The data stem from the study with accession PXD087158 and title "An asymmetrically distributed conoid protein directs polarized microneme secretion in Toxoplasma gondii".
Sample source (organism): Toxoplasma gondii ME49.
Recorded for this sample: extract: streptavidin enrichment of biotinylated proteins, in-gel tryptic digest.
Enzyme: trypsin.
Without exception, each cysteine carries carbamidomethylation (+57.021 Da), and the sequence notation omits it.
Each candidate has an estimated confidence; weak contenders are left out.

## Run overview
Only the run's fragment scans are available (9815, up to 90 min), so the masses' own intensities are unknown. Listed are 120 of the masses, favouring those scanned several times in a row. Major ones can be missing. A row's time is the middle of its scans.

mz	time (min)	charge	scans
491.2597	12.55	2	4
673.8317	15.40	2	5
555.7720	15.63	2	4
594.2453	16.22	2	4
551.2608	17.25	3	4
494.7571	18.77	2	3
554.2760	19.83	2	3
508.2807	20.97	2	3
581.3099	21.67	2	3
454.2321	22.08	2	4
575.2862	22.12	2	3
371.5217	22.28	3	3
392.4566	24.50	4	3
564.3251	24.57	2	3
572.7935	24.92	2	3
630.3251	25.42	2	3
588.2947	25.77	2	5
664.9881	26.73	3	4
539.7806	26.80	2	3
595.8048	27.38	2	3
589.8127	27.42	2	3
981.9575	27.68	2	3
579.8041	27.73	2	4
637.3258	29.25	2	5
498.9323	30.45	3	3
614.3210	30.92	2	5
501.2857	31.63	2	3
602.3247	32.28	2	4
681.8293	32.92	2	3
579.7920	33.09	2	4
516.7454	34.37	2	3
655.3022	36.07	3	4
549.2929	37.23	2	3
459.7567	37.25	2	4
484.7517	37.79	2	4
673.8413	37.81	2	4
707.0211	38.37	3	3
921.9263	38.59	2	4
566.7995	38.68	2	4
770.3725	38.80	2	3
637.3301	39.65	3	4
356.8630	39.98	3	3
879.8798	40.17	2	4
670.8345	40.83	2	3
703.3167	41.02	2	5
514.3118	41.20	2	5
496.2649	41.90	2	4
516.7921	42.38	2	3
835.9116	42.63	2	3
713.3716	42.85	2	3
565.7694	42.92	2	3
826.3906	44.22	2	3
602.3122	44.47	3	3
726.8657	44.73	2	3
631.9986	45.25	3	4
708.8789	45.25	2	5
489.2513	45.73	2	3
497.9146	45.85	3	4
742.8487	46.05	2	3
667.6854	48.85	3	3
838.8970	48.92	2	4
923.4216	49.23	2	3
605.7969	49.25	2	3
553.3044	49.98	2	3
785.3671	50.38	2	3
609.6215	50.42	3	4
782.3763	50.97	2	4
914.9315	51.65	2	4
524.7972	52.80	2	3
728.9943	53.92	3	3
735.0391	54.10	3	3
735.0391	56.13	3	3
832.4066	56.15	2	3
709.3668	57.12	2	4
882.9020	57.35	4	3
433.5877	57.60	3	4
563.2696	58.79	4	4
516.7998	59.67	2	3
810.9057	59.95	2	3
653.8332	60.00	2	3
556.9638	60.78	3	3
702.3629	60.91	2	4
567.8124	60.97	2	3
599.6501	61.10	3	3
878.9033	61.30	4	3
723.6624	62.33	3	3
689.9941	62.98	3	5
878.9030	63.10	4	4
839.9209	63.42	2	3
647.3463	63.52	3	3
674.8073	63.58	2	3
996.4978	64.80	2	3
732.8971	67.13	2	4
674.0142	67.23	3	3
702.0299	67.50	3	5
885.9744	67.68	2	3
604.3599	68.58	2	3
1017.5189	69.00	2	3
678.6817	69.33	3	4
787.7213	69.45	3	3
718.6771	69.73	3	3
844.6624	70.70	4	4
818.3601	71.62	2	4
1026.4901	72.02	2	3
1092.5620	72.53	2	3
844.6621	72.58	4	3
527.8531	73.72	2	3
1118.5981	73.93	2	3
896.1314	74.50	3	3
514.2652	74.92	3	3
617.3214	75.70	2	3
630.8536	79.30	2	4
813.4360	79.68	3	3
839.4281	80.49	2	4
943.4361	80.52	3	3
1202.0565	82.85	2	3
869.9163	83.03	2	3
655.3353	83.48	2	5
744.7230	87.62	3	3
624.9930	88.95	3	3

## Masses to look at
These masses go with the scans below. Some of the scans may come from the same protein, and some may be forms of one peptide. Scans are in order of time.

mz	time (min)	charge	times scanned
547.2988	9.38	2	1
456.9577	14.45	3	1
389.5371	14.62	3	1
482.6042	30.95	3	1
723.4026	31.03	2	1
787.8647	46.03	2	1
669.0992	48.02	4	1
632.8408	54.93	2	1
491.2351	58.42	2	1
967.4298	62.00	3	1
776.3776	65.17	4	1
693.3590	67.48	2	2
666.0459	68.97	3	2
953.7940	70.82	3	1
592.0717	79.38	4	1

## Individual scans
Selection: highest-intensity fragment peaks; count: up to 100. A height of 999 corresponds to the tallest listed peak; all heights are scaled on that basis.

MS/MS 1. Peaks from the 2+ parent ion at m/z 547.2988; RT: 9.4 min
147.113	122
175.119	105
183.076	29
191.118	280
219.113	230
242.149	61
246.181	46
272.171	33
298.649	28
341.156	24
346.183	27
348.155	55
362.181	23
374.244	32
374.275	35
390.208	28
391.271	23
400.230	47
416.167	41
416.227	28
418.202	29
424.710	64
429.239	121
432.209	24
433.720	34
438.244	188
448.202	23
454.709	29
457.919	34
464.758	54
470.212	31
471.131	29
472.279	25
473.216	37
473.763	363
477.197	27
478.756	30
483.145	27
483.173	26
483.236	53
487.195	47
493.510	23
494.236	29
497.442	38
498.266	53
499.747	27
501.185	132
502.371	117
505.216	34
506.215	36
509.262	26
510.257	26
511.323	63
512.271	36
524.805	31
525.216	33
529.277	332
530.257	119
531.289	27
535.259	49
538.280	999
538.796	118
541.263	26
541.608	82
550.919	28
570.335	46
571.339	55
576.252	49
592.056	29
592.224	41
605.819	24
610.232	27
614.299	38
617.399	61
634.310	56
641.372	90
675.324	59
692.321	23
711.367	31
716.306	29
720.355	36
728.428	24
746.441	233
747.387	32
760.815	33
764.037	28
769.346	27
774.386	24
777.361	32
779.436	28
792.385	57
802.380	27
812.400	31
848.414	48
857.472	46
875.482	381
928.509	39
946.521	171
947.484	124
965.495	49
Peptide candidates:
- FAEEDKKVK (confident)
From: Chaperonin protein BiP (TGME49_311720, A0A125YJG5)
Peak labels:
147.113: y1
246.181: y2
374.275: y3
502.371: y4
617.399: y5
746.441: y6
875.482: y7
438.244: y7++
946.521: y8
473.763: y8++
219.113: b2
348.155: b3
477.197: b4
592.224: b5
848.414: b7
424.710: b7++
947.484: b8
728.428: y6-H2O
857.472: y7-H2O
429.239: y7-H2O++
928.509: y8-H2O
464.758: y8-H2O++
191.118: a2

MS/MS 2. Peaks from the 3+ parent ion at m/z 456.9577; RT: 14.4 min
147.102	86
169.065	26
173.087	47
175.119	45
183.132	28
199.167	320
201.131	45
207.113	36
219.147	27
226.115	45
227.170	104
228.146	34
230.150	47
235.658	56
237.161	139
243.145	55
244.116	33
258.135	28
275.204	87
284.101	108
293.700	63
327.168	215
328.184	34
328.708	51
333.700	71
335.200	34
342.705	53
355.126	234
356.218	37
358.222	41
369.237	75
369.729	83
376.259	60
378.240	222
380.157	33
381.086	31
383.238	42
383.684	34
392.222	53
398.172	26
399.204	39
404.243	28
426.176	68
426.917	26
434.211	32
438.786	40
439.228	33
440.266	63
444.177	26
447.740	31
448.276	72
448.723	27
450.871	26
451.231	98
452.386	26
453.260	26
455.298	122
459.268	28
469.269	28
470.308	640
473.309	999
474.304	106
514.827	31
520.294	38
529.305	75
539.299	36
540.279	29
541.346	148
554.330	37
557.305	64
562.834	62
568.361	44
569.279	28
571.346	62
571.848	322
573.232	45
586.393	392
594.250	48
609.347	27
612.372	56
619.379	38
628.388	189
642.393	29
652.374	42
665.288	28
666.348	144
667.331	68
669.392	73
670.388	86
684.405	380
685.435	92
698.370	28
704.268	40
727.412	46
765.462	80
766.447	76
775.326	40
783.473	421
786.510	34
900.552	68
Peptide candidates:
- IINKNTVIPTKK (confident)
From: Chaperonin protein BiP (TGME49_311720, A0A125YJG5)
Peak labels:
376.259: y3
473.309: y4
237.161: y4++
586.393: y5
293.700: y5++
786.510: y7
900.552: y8
514.827: y9++
571.848: y10++
628.388: y11++
684.405: b6
342.705: b6++
783.473: b7
455.298: y4-H2O
619.379: y11-H2O++
333.700: b6-H2O++
765.462: b7-H2O
766.447: b7-NH3
383.238: b7-H2O++
440.266: b8-NH3++
230.150: int. TK
243.145: int. NK

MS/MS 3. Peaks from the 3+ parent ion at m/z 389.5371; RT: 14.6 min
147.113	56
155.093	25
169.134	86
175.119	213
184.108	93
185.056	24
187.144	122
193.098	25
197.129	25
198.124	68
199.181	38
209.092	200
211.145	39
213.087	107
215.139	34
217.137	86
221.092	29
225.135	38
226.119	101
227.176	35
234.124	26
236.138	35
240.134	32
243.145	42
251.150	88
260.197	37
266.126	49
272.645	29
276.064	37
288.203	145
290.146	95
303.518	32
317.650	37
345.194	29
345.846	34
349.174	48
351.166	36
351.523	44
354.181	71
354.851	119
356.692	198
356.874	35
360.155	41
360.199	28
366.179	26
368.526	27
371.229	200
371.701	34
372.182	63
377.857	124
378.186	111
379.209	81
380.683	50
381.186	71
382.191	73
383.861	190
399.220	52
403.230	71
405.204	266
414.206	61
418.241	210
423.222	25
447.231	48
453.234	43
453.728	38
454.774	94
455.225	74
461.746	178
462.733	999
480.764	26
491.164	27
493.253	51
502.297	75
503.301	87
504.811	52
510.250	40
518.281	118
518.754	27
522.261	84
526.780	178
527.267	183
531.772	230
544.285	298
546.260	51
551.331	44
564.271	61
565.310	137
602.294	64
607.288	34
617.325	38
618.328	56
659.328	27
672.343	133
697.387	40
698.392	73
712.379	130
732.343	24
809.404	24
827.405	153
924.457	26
Peptide candidates:
- NKPDFFKDR (confident)
From: leucine--tRNA ligase (TGME49_292080, S8GI40)
Peak labels:
175.119: y1
290.146: y2
418.241: y3
565.310: y4
712.379: y5
356.692: y5++
827.405: y6
414.206: y6++
924.457: y7
462.733: y7++
526.780: y8++
351.523: y8+++
243.145: b2
455.225: b4
602.294: b5
405.204: y6-H2O++
453.728: y7-H2O++
225.135: b2-H2O
226.119: b2-NH3
366.179: b6-H2O++
383.861: precursor-NH3+++
360.155: int. PDF

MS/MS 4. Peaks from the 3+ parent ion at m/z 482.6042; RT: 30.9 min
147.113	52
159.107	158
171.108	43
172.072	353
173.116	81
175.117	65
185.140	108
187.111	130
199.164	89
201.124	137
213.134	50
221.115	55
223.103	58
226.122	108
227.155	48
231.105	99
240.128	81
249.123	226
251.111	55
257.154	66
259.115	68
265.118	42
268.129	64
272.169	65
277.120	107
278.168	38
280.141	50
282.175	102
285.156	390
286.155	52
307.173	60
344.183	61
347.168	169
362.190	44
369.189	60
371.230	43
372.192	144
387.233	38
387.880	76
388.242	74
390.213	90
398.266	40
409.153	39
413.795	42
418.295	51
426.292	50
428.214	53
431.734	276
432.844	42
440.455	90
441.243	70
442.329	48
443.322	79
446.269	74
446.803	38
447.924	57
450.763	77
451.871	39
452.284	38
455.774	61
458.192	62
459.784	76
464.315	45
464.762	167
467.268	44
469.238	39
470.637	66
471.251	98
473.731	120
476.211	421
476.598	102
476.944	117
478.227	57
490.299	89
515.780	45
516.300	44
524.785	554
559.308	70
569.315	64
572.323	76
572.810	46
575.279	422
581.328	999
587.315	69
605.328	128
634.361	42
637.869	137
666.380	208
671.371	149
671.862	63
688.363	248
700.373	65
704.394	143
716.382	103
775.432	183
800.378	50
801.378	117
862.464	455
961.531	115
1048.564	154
Peptide candidates:
- NGILSVSAVDKGTGK (confident)
From: Chaperonin protein BiP (TGME49_311720, A0A125YJG5)
Peak labels:
147.113: y1
490.299: y5
605.328: y6
704.394: y7
775.432: y8
862.464: y9
431.734: y9++
961.531: y10
1048.564: y11
524.785: y11++
581.328: y12++
637.869: y13++
666.380: y14++
172.072: b2
285.156: b3
671.371: b7
587.315: y6-H2O
515.780: y11-H2O++
572.323: y12-H2O++
572.810: y12-NH3++
268.129: b3-NH3
476.598: precursor-H2O+++
201.124: int. LS
371.230: int. GILS

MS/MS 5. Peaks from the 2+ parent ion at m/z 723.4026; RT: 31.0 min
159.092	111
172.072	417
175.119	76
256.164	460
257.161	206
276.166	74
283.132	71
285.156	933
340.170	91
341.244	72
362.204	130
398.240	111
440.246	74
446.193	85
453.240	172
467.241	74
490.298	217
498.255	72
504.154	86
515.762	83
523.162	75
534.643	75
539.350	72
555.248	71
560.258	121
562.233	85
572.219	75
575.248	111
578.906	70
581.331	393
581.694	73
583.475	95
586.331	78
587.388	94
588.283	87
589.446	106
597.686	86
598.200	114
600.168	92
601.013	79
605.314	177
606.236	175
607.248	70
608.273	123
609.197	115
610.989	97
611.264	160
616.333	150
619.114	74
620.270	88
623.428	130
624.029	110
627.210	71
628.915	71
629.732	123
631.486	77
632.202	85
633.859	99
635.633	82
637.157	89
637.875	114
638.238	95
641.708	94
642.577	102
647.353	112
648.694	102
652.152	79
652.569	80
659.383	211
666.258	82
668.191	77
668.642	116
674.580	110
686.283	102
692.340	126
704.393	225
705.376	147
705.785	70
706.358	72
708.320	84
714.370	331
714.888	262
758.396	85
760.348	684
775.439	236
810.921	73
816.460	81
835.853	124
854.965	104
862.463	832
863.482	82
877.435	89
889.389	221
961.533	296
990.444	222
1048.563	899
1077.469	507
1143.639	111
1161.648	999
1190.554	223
The same neutral mass as scan 4, in a different charge state and at about the same time. Shared peaks include scan 4's y5, y7, y8, y9, y10, y11, y12++ and y13++.
Peptide candidates:
- NGILSVSAVDKGTGK (confident)
From: Chaperonin protein BiP (TGME49_311720, A0A125YJG5)
Peak labels:
362.204: y4
490.298: y5
704.393: y7
775.439: y8
862.463: y9
961.533: y10
1048.563: y11
1161.648: y12
581.331: y12++
637.875: y13++
172.072: b2
285.156: b3
398.240: b4
1143.639: y12-H2O
257.161: a3
714.888: precursor-NH3++
Another precursor seems to contribute: AAILSTEPEEETR [z=2] - y1 175.119, b3 256.164, y2 276.166, y6 760.348, y7 889.389, y8 990.444, y9 1077.469, y10 1190.554

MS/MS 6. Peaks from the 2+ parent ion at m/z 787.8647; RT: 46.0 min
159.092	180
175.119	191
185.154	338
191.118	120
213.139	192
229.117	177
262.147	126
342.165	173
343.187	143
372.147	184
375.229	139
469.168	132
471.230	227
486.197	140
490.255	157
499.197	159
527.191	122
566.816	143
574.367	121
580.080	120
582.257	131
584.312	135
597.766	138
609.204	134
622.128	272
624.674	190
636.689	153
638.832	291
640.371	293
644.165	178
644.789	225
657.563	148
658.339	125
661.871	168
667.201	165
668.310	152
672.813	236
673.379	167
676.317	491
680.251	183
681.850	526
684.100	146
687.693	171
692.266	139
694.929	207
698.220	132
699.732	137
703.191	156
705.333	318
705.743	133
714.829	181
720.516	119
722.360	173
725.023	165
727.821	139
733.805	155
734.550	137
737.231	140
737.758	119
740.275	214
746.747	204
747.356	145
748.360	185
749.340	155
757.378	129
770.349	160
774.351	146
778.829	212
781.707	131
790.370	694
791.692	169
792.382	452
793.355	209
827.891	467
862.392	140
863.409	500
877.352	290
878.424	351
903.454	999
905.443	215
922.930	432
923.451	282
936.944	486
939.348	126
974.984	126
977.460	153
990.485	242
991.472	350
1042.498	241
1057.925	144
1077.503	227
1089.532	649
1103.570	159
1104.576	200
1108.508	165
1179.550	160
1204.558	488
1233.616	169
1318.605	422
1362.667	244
Peptide candidates:
- GAQNDWLNGEDLSR (confident)
From: SAG-related sequence SRS29A (SRS29A, S8GAG4)
Peak labels:
175.119: y1
262.147: y2
375.229: y3
490.255: y4
676.317: y6
790.370: y7
903.454: y8
1089.532: y9
1204.558: y10
1318.605: y11
486.197: b5
714.829: y12-H2O++
469.168: b5-NH3
159.092: immonium W

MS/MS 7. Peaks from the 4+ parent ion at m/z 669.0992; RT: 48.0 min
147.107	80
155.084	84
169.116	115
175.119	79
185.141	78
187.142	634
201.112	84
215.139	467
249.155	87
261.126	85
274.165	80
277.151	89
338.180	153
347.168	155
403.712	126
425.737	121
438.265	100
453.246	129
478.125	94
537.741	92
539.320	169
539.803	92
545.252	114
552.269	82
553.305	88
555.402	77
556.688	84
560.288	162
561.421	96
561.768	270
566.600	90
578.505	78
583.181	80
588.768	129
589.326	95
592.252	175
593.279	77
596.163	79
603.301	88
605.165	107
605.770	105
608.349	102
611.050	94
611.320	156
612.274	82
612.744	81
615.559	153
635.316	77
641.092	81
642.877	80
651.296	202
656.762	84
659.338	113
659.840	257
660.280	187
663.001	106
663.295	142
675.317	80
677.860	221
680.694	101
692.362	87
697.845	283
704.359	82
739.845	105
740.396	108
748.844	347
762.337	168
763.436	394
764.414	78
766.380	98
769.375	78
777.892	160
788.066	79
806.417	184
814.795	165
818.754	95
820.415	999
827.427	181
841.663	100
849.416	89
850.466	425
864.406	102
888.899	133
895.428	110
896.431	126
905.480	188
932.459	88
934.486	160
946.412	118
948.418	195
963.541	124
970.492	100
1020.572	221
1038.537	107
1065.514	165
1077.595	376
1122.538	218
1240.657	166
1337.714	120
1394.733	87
Peptide candidates:
- ITPATNHATIVCGPYGGISPLDYKK (confident)
From: SAG-related sequence SRS29A (SRS29A, S8GAG4)
Peak labels:
438.265: y3
553.305: y4
277.151: y4++
763.436: y6
850.466: y7
425.737: y7++
963.541: y8
1020.572: y9
1077.595: y10
1240.657: y11
1337.714: y12
1394.733: y13
777.892: y14++
827.427: y15++
934.486: y17++
1038.537: y19++
788.066: y22+++
820.415: y23+++
215.139: b2
806.417: b8
403.712: b8++
769.375: y14-NH3++
659.840: b13-H2O++
187.142: a2

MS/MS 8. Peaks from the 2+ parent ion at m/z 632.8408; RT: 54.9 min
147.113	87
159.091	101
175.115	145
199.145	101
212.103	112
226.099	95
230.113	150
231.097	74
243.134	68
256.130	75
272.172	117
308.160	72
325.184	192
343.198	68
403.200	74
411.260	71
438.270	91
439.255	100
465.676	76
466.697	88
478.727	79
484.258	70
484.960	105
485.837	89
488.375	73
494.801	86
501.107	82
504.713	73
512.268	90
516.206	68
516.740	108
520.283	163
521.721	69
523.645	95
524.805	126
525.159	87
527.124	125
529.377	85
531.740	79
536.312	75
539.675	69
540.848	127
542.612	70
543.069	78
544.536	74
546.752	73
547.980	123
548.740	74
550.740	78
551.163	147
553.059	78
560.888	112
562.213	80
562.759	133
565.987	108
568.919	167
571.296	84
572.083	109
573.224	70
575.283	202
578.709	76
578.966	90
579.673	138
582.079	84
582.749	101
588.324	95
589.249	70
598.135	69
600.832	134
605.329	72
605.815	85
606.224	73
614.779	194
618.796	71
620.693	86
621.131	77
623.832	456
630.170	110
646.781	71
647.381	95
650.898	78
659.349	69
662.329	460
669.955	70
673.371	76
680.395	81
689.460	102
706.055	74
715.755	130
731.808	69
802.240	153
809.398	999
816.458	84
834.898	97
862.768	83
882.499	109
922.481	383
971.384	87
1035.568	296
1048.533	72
Peptide candidates:
- QTLLFSATMPR (confident)
From: RNA helicase (TGME49_210360, A0A125YWJ2)
Peak labels:
272.172: y2
662.329: y6
809.398: y7
922.481: y8
1035.568: y9
230.113: b2
343.198: b3
212.103: b2-H2O
325.184: b3-H2O
438.270: b4-H2O
439.255: b4-NH3
623.832: precursor-H2O++

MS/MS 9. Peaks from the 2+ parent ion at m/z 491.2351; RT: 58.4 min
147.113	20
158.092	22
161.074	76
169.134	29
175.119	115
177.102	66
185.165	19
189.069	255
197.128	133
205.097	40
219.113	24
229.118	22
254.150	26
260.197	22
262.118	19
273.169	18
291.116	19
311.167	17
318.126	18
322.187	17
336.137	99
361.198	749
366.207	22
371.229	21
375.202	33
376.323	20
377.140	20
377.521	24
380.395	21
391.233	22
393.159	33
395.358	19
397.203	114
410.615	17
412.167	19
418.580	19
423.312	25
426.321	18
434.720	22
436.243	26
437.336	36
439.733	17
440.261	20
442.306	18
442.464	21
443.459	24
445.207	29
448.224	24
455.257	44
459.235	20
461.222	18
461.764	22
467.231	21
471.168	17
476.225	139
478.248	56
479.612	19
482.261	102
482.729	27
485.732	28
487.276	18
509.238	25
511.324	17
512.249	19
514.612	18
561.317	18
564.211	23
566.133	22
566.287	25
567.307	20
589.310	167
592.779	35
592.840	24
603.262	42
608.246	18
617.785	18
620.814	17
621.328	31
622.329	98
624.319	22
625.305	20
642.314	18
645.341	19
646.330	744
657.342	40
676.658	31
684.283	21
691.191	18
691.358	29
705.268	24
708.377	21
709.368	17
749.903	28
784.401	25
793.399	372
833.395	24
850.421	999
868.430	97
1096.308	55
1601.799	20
Peptide candidates:
- MGFGIDWR (confident)
From: leucine--tRNA ligase (TGME49_292080, S8GI40)
Peak labels:
175.119: y1
361.198: y2
476.225: y3
589.310: y4
646.330: y5
793.399: y6
397.203: y6++
850.421: y7
189.069: b2
336.137: b3
393.159: b4
158.092: y1-NH3
833.395: y7-NH3
318.126: b3-H2O
603.262: b6-H2O
161.074: a2
177.102: int. GF-CO
205.097: int. GF
229.118: int. ID
262.118: int. GFG
375.202: int. GFGI

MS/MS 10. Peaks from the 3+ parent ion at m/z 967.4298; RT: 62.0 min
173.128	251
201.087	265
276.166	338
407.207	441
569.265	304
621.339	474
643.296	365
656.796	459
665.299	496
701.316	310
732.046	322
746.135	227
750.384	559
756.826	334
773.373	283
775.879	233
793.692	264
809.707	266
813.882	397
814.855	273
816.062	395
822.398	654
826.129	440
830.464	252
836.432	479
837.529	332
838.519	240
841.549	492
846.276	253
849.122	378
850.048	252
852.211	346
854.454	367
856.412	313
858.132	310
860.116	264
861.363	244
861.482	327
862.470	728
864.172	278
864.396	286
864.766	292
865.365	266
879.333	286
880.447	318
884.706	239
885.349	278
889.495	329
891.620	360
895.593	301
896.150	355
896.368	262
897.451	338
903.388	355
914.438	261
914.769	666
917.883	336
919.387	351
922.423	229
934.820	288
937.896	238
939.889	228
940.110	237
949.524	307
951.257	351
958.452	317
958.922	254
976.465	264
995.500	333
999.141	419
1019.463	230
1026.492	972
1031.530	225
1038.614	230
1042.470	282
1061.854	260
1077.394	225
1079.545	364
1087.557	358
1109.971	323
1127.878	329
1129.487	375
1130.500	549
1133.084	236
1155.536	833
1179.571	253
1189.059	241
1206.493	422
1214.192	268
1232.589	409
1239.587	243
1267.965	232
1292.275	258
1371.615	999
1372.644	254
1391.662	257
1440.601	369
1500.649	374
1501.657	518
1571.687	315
Peptide candidates:
- SLDKAEEGDGGAQAAESEEEFETLMTR (probable)
From: leucine--tRNA ligase (TGME49_292080, S8GI40)
Peak labels:
276.166: y2
407.207: y3
621.339: y5
750.384: y6
897.451: y7
1026.492: y8
1155.536: y9
1371.615: y11
1500.649: y12
1571.687: y13
773.373: b7
1130.500: b12
665.299: b14++
937.896: b19++
569.265: y9-H2O++
756.826: b16-NH3++
173.128: a2
1501.657: y12 isotope

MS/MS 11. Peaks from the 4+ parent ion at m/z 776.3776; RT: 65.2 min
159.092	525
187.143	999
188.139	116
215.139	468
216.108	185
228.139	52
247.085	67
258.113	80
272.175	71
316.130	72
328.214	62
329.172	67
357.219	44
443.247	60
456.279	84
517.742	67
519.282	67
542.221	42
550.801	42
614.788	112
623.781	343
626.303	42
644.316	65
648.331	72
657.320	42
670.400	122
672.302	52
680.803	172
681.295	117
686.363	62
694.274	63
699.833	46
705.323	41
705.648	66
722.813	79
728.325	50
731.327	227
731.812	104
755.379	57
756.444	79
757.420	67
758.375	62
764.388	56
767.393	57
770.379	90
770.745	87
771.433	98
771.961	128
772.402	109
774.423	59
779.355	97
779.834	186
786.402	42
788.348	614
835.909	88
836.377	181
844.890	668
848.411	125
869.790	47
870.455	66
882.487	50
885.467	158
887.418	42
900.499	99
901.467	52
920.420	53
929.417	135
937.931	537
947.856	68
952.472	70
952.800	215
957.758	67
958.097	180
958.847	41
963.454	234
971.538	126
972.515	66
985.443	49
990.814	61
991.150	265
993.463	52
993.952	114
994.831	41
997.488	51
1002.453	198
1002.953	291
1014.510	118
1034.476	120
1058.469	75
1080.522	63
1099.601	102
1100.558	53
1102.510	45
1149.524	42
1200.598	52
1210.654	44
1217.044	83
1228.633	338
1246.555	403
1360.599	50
Peptide candidates:
- TILDKVTEAQEWLNTNPDADAEETRDK (confident)
From: Chaperonin protein BiP (TGME49_311720, A0A125YJG5)
Peak labels:
648.331: y5
848.411: y7
1034.476: y9
517.742: y9++
1246.555: y11
623.781: y11++
1360.599: y12
680.803: y12++
731.327: y13++
788.348: y14++
844.890: y15++
937.931: y16++
1002.453: y17++
1217.044: y21++
887.418: y23+++
215.139: b2
443.247: b4
900.499: b8
971.538: b9
1099.601: b10
1228.633: b11
722.813: y13-NH3++
779.834: y14-NH3++
836.377: y15-NH3++
929.417: y16-NH3++
882.487: b8-H2O
187.143: a2
316.130: int. EW
456.279: int. LDKV
159.092: immonium W
1002.953: y17++ isotope

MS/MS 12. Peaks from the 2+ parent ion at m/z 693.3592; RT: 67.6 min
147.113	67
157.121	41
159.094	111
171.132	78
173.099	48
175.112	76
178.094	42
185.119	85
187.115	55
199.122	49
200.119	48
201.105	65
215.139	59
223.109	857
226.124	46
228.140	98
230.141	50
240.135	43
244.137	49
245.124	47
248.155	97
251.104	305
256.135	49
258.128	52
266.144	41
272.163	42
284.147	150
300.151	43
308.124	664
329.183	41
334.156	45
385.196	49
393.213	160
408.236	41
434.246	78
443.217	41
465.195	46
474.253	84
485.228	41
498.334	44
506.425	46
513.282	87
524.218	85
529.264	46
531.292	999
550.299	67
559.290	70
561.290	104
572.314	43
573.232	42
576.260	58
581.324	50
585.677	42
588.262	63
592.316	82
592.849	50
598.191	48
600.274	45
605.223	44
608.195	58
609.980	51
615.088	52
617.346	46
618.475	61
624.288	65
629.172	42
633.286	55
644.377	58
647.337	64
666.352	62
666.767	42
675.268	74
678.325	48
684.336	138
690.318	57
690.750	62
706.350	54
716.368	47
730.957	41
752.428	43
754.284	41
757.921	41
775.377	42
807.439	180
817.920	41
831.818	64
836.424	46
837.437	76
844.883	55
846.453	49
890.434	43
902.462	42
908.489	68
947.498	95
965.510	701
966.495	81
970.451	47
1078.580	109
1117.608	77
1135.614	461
Peptide candidates:
- SYGLGTYLPWTK (confident)
From: leucine--tRNA ligase (TGME49_292080, S8GI40)
Peak labels:
147.113: y1
531.292: y4
644.377: y5
807.439: y6
908.489: y7
965.510: y8
1135.614: y10
251.104: b2
308.124: b3
513.282: y4-H2O
947.498: y8-H2O
474.253: y8-H2O++
1117.608: y10-H2O
223.109: a2
272.163: int. LGT
329.183: int. GLGT
159.094: immonium W

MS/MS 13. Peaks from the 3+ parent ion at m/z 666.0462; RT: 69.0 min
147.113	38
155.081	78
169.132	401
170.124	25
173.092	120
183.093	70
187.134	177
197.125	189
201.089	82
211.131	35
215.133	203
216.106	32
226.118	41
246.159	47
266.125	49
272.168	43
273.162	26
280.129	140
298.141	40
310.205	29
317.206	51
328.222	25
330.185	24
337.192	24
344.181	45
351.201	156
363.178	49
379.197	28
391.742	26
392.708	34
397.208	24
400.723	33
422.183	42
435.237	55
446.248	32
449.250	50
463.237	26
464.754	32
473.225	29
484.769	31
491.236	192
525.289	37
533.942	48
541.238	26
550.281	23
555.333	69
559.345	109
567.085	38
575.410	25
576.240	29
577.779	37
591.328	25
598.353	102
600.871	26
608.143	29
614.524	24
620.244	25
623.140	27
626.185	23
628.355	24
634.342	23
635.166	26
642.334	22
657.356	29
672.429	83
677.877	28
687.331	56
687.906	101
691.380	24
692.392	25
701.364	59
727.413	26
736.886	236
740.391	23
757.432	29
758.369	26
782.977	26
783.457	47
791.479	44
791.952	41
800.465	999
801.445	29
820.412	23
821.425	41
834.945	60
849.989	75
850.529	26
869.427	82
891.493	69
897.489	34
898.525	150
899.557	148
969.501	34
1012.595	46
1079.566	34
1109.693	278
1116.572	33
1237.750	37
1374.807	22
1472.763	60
Peptide candidates:
- EAPVPQHQPLVQLLEAVK (confident)
From: leucine--tRNA ligase (TGME49_292080, S8GI40)
Peak labels:
147.113: y1
559.345: y5
672.429: y6
899.557: y8
1109.693: y10
1237.750: y11
1374.807: y12
687.906: y12++
800.465: y14++
898.525: y16++
201.089: b2
298.141: b3
397.208: b4
783.457: y7-NH3
391.742: y7-H2O++
791.952: y14-NH3++
280.129: b3-H2O
379.197: b4-H2O
869.427: b8-H2O
1079.566: b10-H2O
173.092: a2
363.178: int. PQH
491.236: int. PQHQ

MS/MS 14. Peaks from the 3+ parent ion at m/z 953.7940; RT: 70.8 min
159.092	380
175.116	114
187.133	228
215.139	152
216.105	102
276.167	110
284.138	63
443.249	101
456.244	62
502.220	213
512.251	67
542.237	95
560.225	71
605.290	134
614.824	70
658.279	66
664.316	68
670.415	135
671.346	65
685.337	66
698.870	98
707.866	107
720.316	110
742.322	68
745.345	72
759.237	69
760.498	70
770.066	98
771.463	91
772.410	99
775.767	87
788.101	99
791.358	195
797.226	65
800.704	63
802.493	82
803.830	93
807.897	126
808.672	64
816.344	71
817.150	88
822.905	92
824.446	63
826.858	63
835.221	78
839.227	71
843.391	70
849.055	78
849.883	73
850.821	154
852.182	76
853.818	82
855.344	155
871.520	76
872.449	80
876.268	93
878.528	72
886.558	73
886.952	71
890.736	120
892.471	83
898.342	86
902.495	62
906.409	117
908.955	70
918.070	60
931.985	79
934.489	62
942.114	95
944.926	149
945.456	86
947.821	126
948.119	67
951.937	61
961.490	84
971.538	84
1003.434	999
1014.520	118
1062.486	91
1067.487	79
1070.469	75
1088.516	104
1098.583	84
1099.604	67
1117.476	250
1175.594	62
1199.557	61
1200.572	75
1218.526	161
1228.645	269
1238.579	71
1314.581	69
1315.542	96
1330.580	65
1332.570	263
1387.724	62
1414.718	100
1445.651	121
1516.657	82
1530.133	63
Compared with scan 11, this peptide measures about 243.12 Da lighter. Recurring here: scan 11's b2, b4, b9, b10 and b11. Moved by the same mass, divided by the ion's charge: scan 11's y7 to 605.290 (y5 here), y9 to 791.358 (y7 here), y11 to 1003.434 (y9 here), y11++ to 502.220 (y9++ here), y12 to 1117.476 (y10 here).
Peptide candidates:
- TILDKVTEAQEWLNTNPDADAEETR (confident)
From: Chaperonin protein BiP (TGME49_311720, A0A125YJG5)
Peak labels:
175.116: y1
276.167: y2
605.290: y5
720.316: y6
791.358: y7
1003.434: y9
502.220: y9++
1117.476: y10
1218.526: y11
1332.570: y12
1445.651: y13
944.926: y16++
215.139: b2
443.249: b4
670.415: b6
771.463: b7
971.538: b9
1099.604: b10
1228.645: b11
614.824: b11++
1414.718: b12
707.866: b12++
1315.542: y12-NH3
658.279: y12-NH3++
948.119: precursor-NH3+++
159.092: immonium W

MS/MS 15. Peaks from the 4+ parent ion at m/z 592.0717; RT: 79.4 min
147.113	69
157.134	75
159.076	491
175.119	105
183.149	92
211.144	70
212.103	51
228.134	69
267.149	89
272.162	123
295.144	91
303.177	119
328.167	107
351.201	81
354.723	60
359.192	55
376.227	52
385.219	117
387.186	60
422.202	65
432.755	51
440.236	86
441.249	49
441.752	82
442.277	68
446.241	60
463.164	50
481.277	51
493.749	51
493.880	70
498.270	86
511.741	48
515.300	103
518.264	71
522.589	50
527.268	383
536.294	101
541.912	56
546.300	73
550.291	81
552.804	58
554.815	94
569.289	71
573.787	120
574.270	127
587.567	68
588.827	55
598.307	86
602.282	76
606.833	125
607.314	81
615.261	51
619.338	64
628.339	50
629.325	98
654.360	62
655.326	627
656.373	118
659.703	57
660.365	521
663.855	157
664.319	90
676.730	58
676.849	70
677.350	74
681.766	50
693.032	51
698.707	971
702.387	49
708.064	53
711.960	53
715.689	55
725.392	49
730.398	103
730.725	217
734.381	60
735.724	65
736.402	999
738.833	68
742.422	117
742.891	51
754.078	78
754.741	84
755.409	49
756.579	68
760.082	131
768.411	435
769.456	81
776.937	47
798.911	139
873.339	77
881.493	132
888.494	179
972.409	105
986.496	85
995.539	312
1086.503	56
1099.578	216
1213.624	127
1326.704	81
Peptide candidates:
- SALDLRLPFDELNLLQSHQR (confident)
From: leucine--tRNA ligase (TGME49_292080, S8GI40)
Peak labels:
175.119: y1
303.177: y2
440.236: y3
527.268: y4
655.326: y5
328.167: y5++
768.411: y6
881.493: y7
441.249: y7++
995.539: y8
498.270: y8++
554.815: y9++
619.338: y10++
676.849: y11++
798.911: y13++
660.365: y16+++
698.707: y17+++
736.402: y18+++
760.082: y19+++
159.076: b2
272.162: b3
387.186: b4
656.373: b6
769.456: b7
629.325: b11++
742.891: b13++
546.300: y9-NH3++
376.227: b7-H2O++
677.350: b12-NH3++
734.381: b13-NH3++
359.192: a4
587.567: precursor-H2O++++
183.149: int. LP-CO
211.144: int. LP
228.134: int. LN
385.219: int. DLR
602.282: int. PFDEL

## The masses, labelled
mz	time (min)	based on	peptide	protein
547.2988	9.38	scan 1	FAEEDKKVK	Chaperonin protein BiP (A0A125YJG5)
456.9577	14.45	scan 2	IINKNTVIPTKK	Chaperonin protein BiP (A0A125YJG5)
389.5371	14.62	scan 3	NKPDFFKDR	leucine--tRNA ligase (S8GI40)
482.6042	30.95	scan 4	NGILSVSAVDKGTGK	Chaperonin protein BiP (A0A125YJG5)
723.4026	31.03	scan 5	NGILSVSAVDKGTGK	Chaperonin protein BiP (A0A125YJG5)
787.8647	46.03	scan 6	GAQNDWLNGEDLSR	SRS29A
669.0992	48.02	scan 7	ITPATNHATIVCGPYGGISPLDYKK	SRS29A
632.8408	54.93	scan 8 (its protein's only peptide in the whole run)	QTLLFSATMPR	RNA helicase (A0A125YWJ2) (rests on one peptide)
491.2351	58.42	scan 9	MGFGIDWR	leucine--tRNA ligase (S8GI40)
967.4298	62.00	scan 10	SLDKAEEGDGGAQAAESEEEFETLMTR	leucine--tRNA ligase (S8GI40)
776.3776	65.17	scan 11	TILDKVTEAQEWLNTNPDADAEETRDK	Chaperonin protein BiP (A0A125YJG5)
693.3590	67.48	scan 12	SYGLGTYLPWTK	leucine--tRNA ligase (S8GI40)
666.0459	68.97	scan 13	EAPVPQHQPLVQLLEAVK	leucine--tRNA ligase (S8GI40)
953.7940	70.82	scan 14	TILDKVTEAQEWLNTNPDADAEETR	Chaperonin protein BiP (A0A125YJG5)
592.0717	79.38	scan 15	SALDLRLPFDELNLLQSHQR	leucine--tRNA ligase (S8GI40)

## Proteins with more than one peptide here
- Scans 1, 2, 4, 5, 11 and 14: 5 peptides of Chaperonin protein BiP (TGME49_311720, A0A125YJG5). These scans cover residues 443-454, 513-527, 555-563 and 600-626 of its 668 residues.
- Scans 3, 9, 10, 12, 13 and 15: 6 peptides of leucine--tRNA ligase (TGME49_292080, S8GI40). These scans cover residues 300-307, 383-400, 445-471, 574-582, 745-756 and 1197-1216 of its 1259 residues.
- Scans 6 and 7: 2 peptides of SAG-related sequence SRS29A (SRS29A, S8GAG4). These scans cover residues 132-145 and 207-231 of its 420 residues.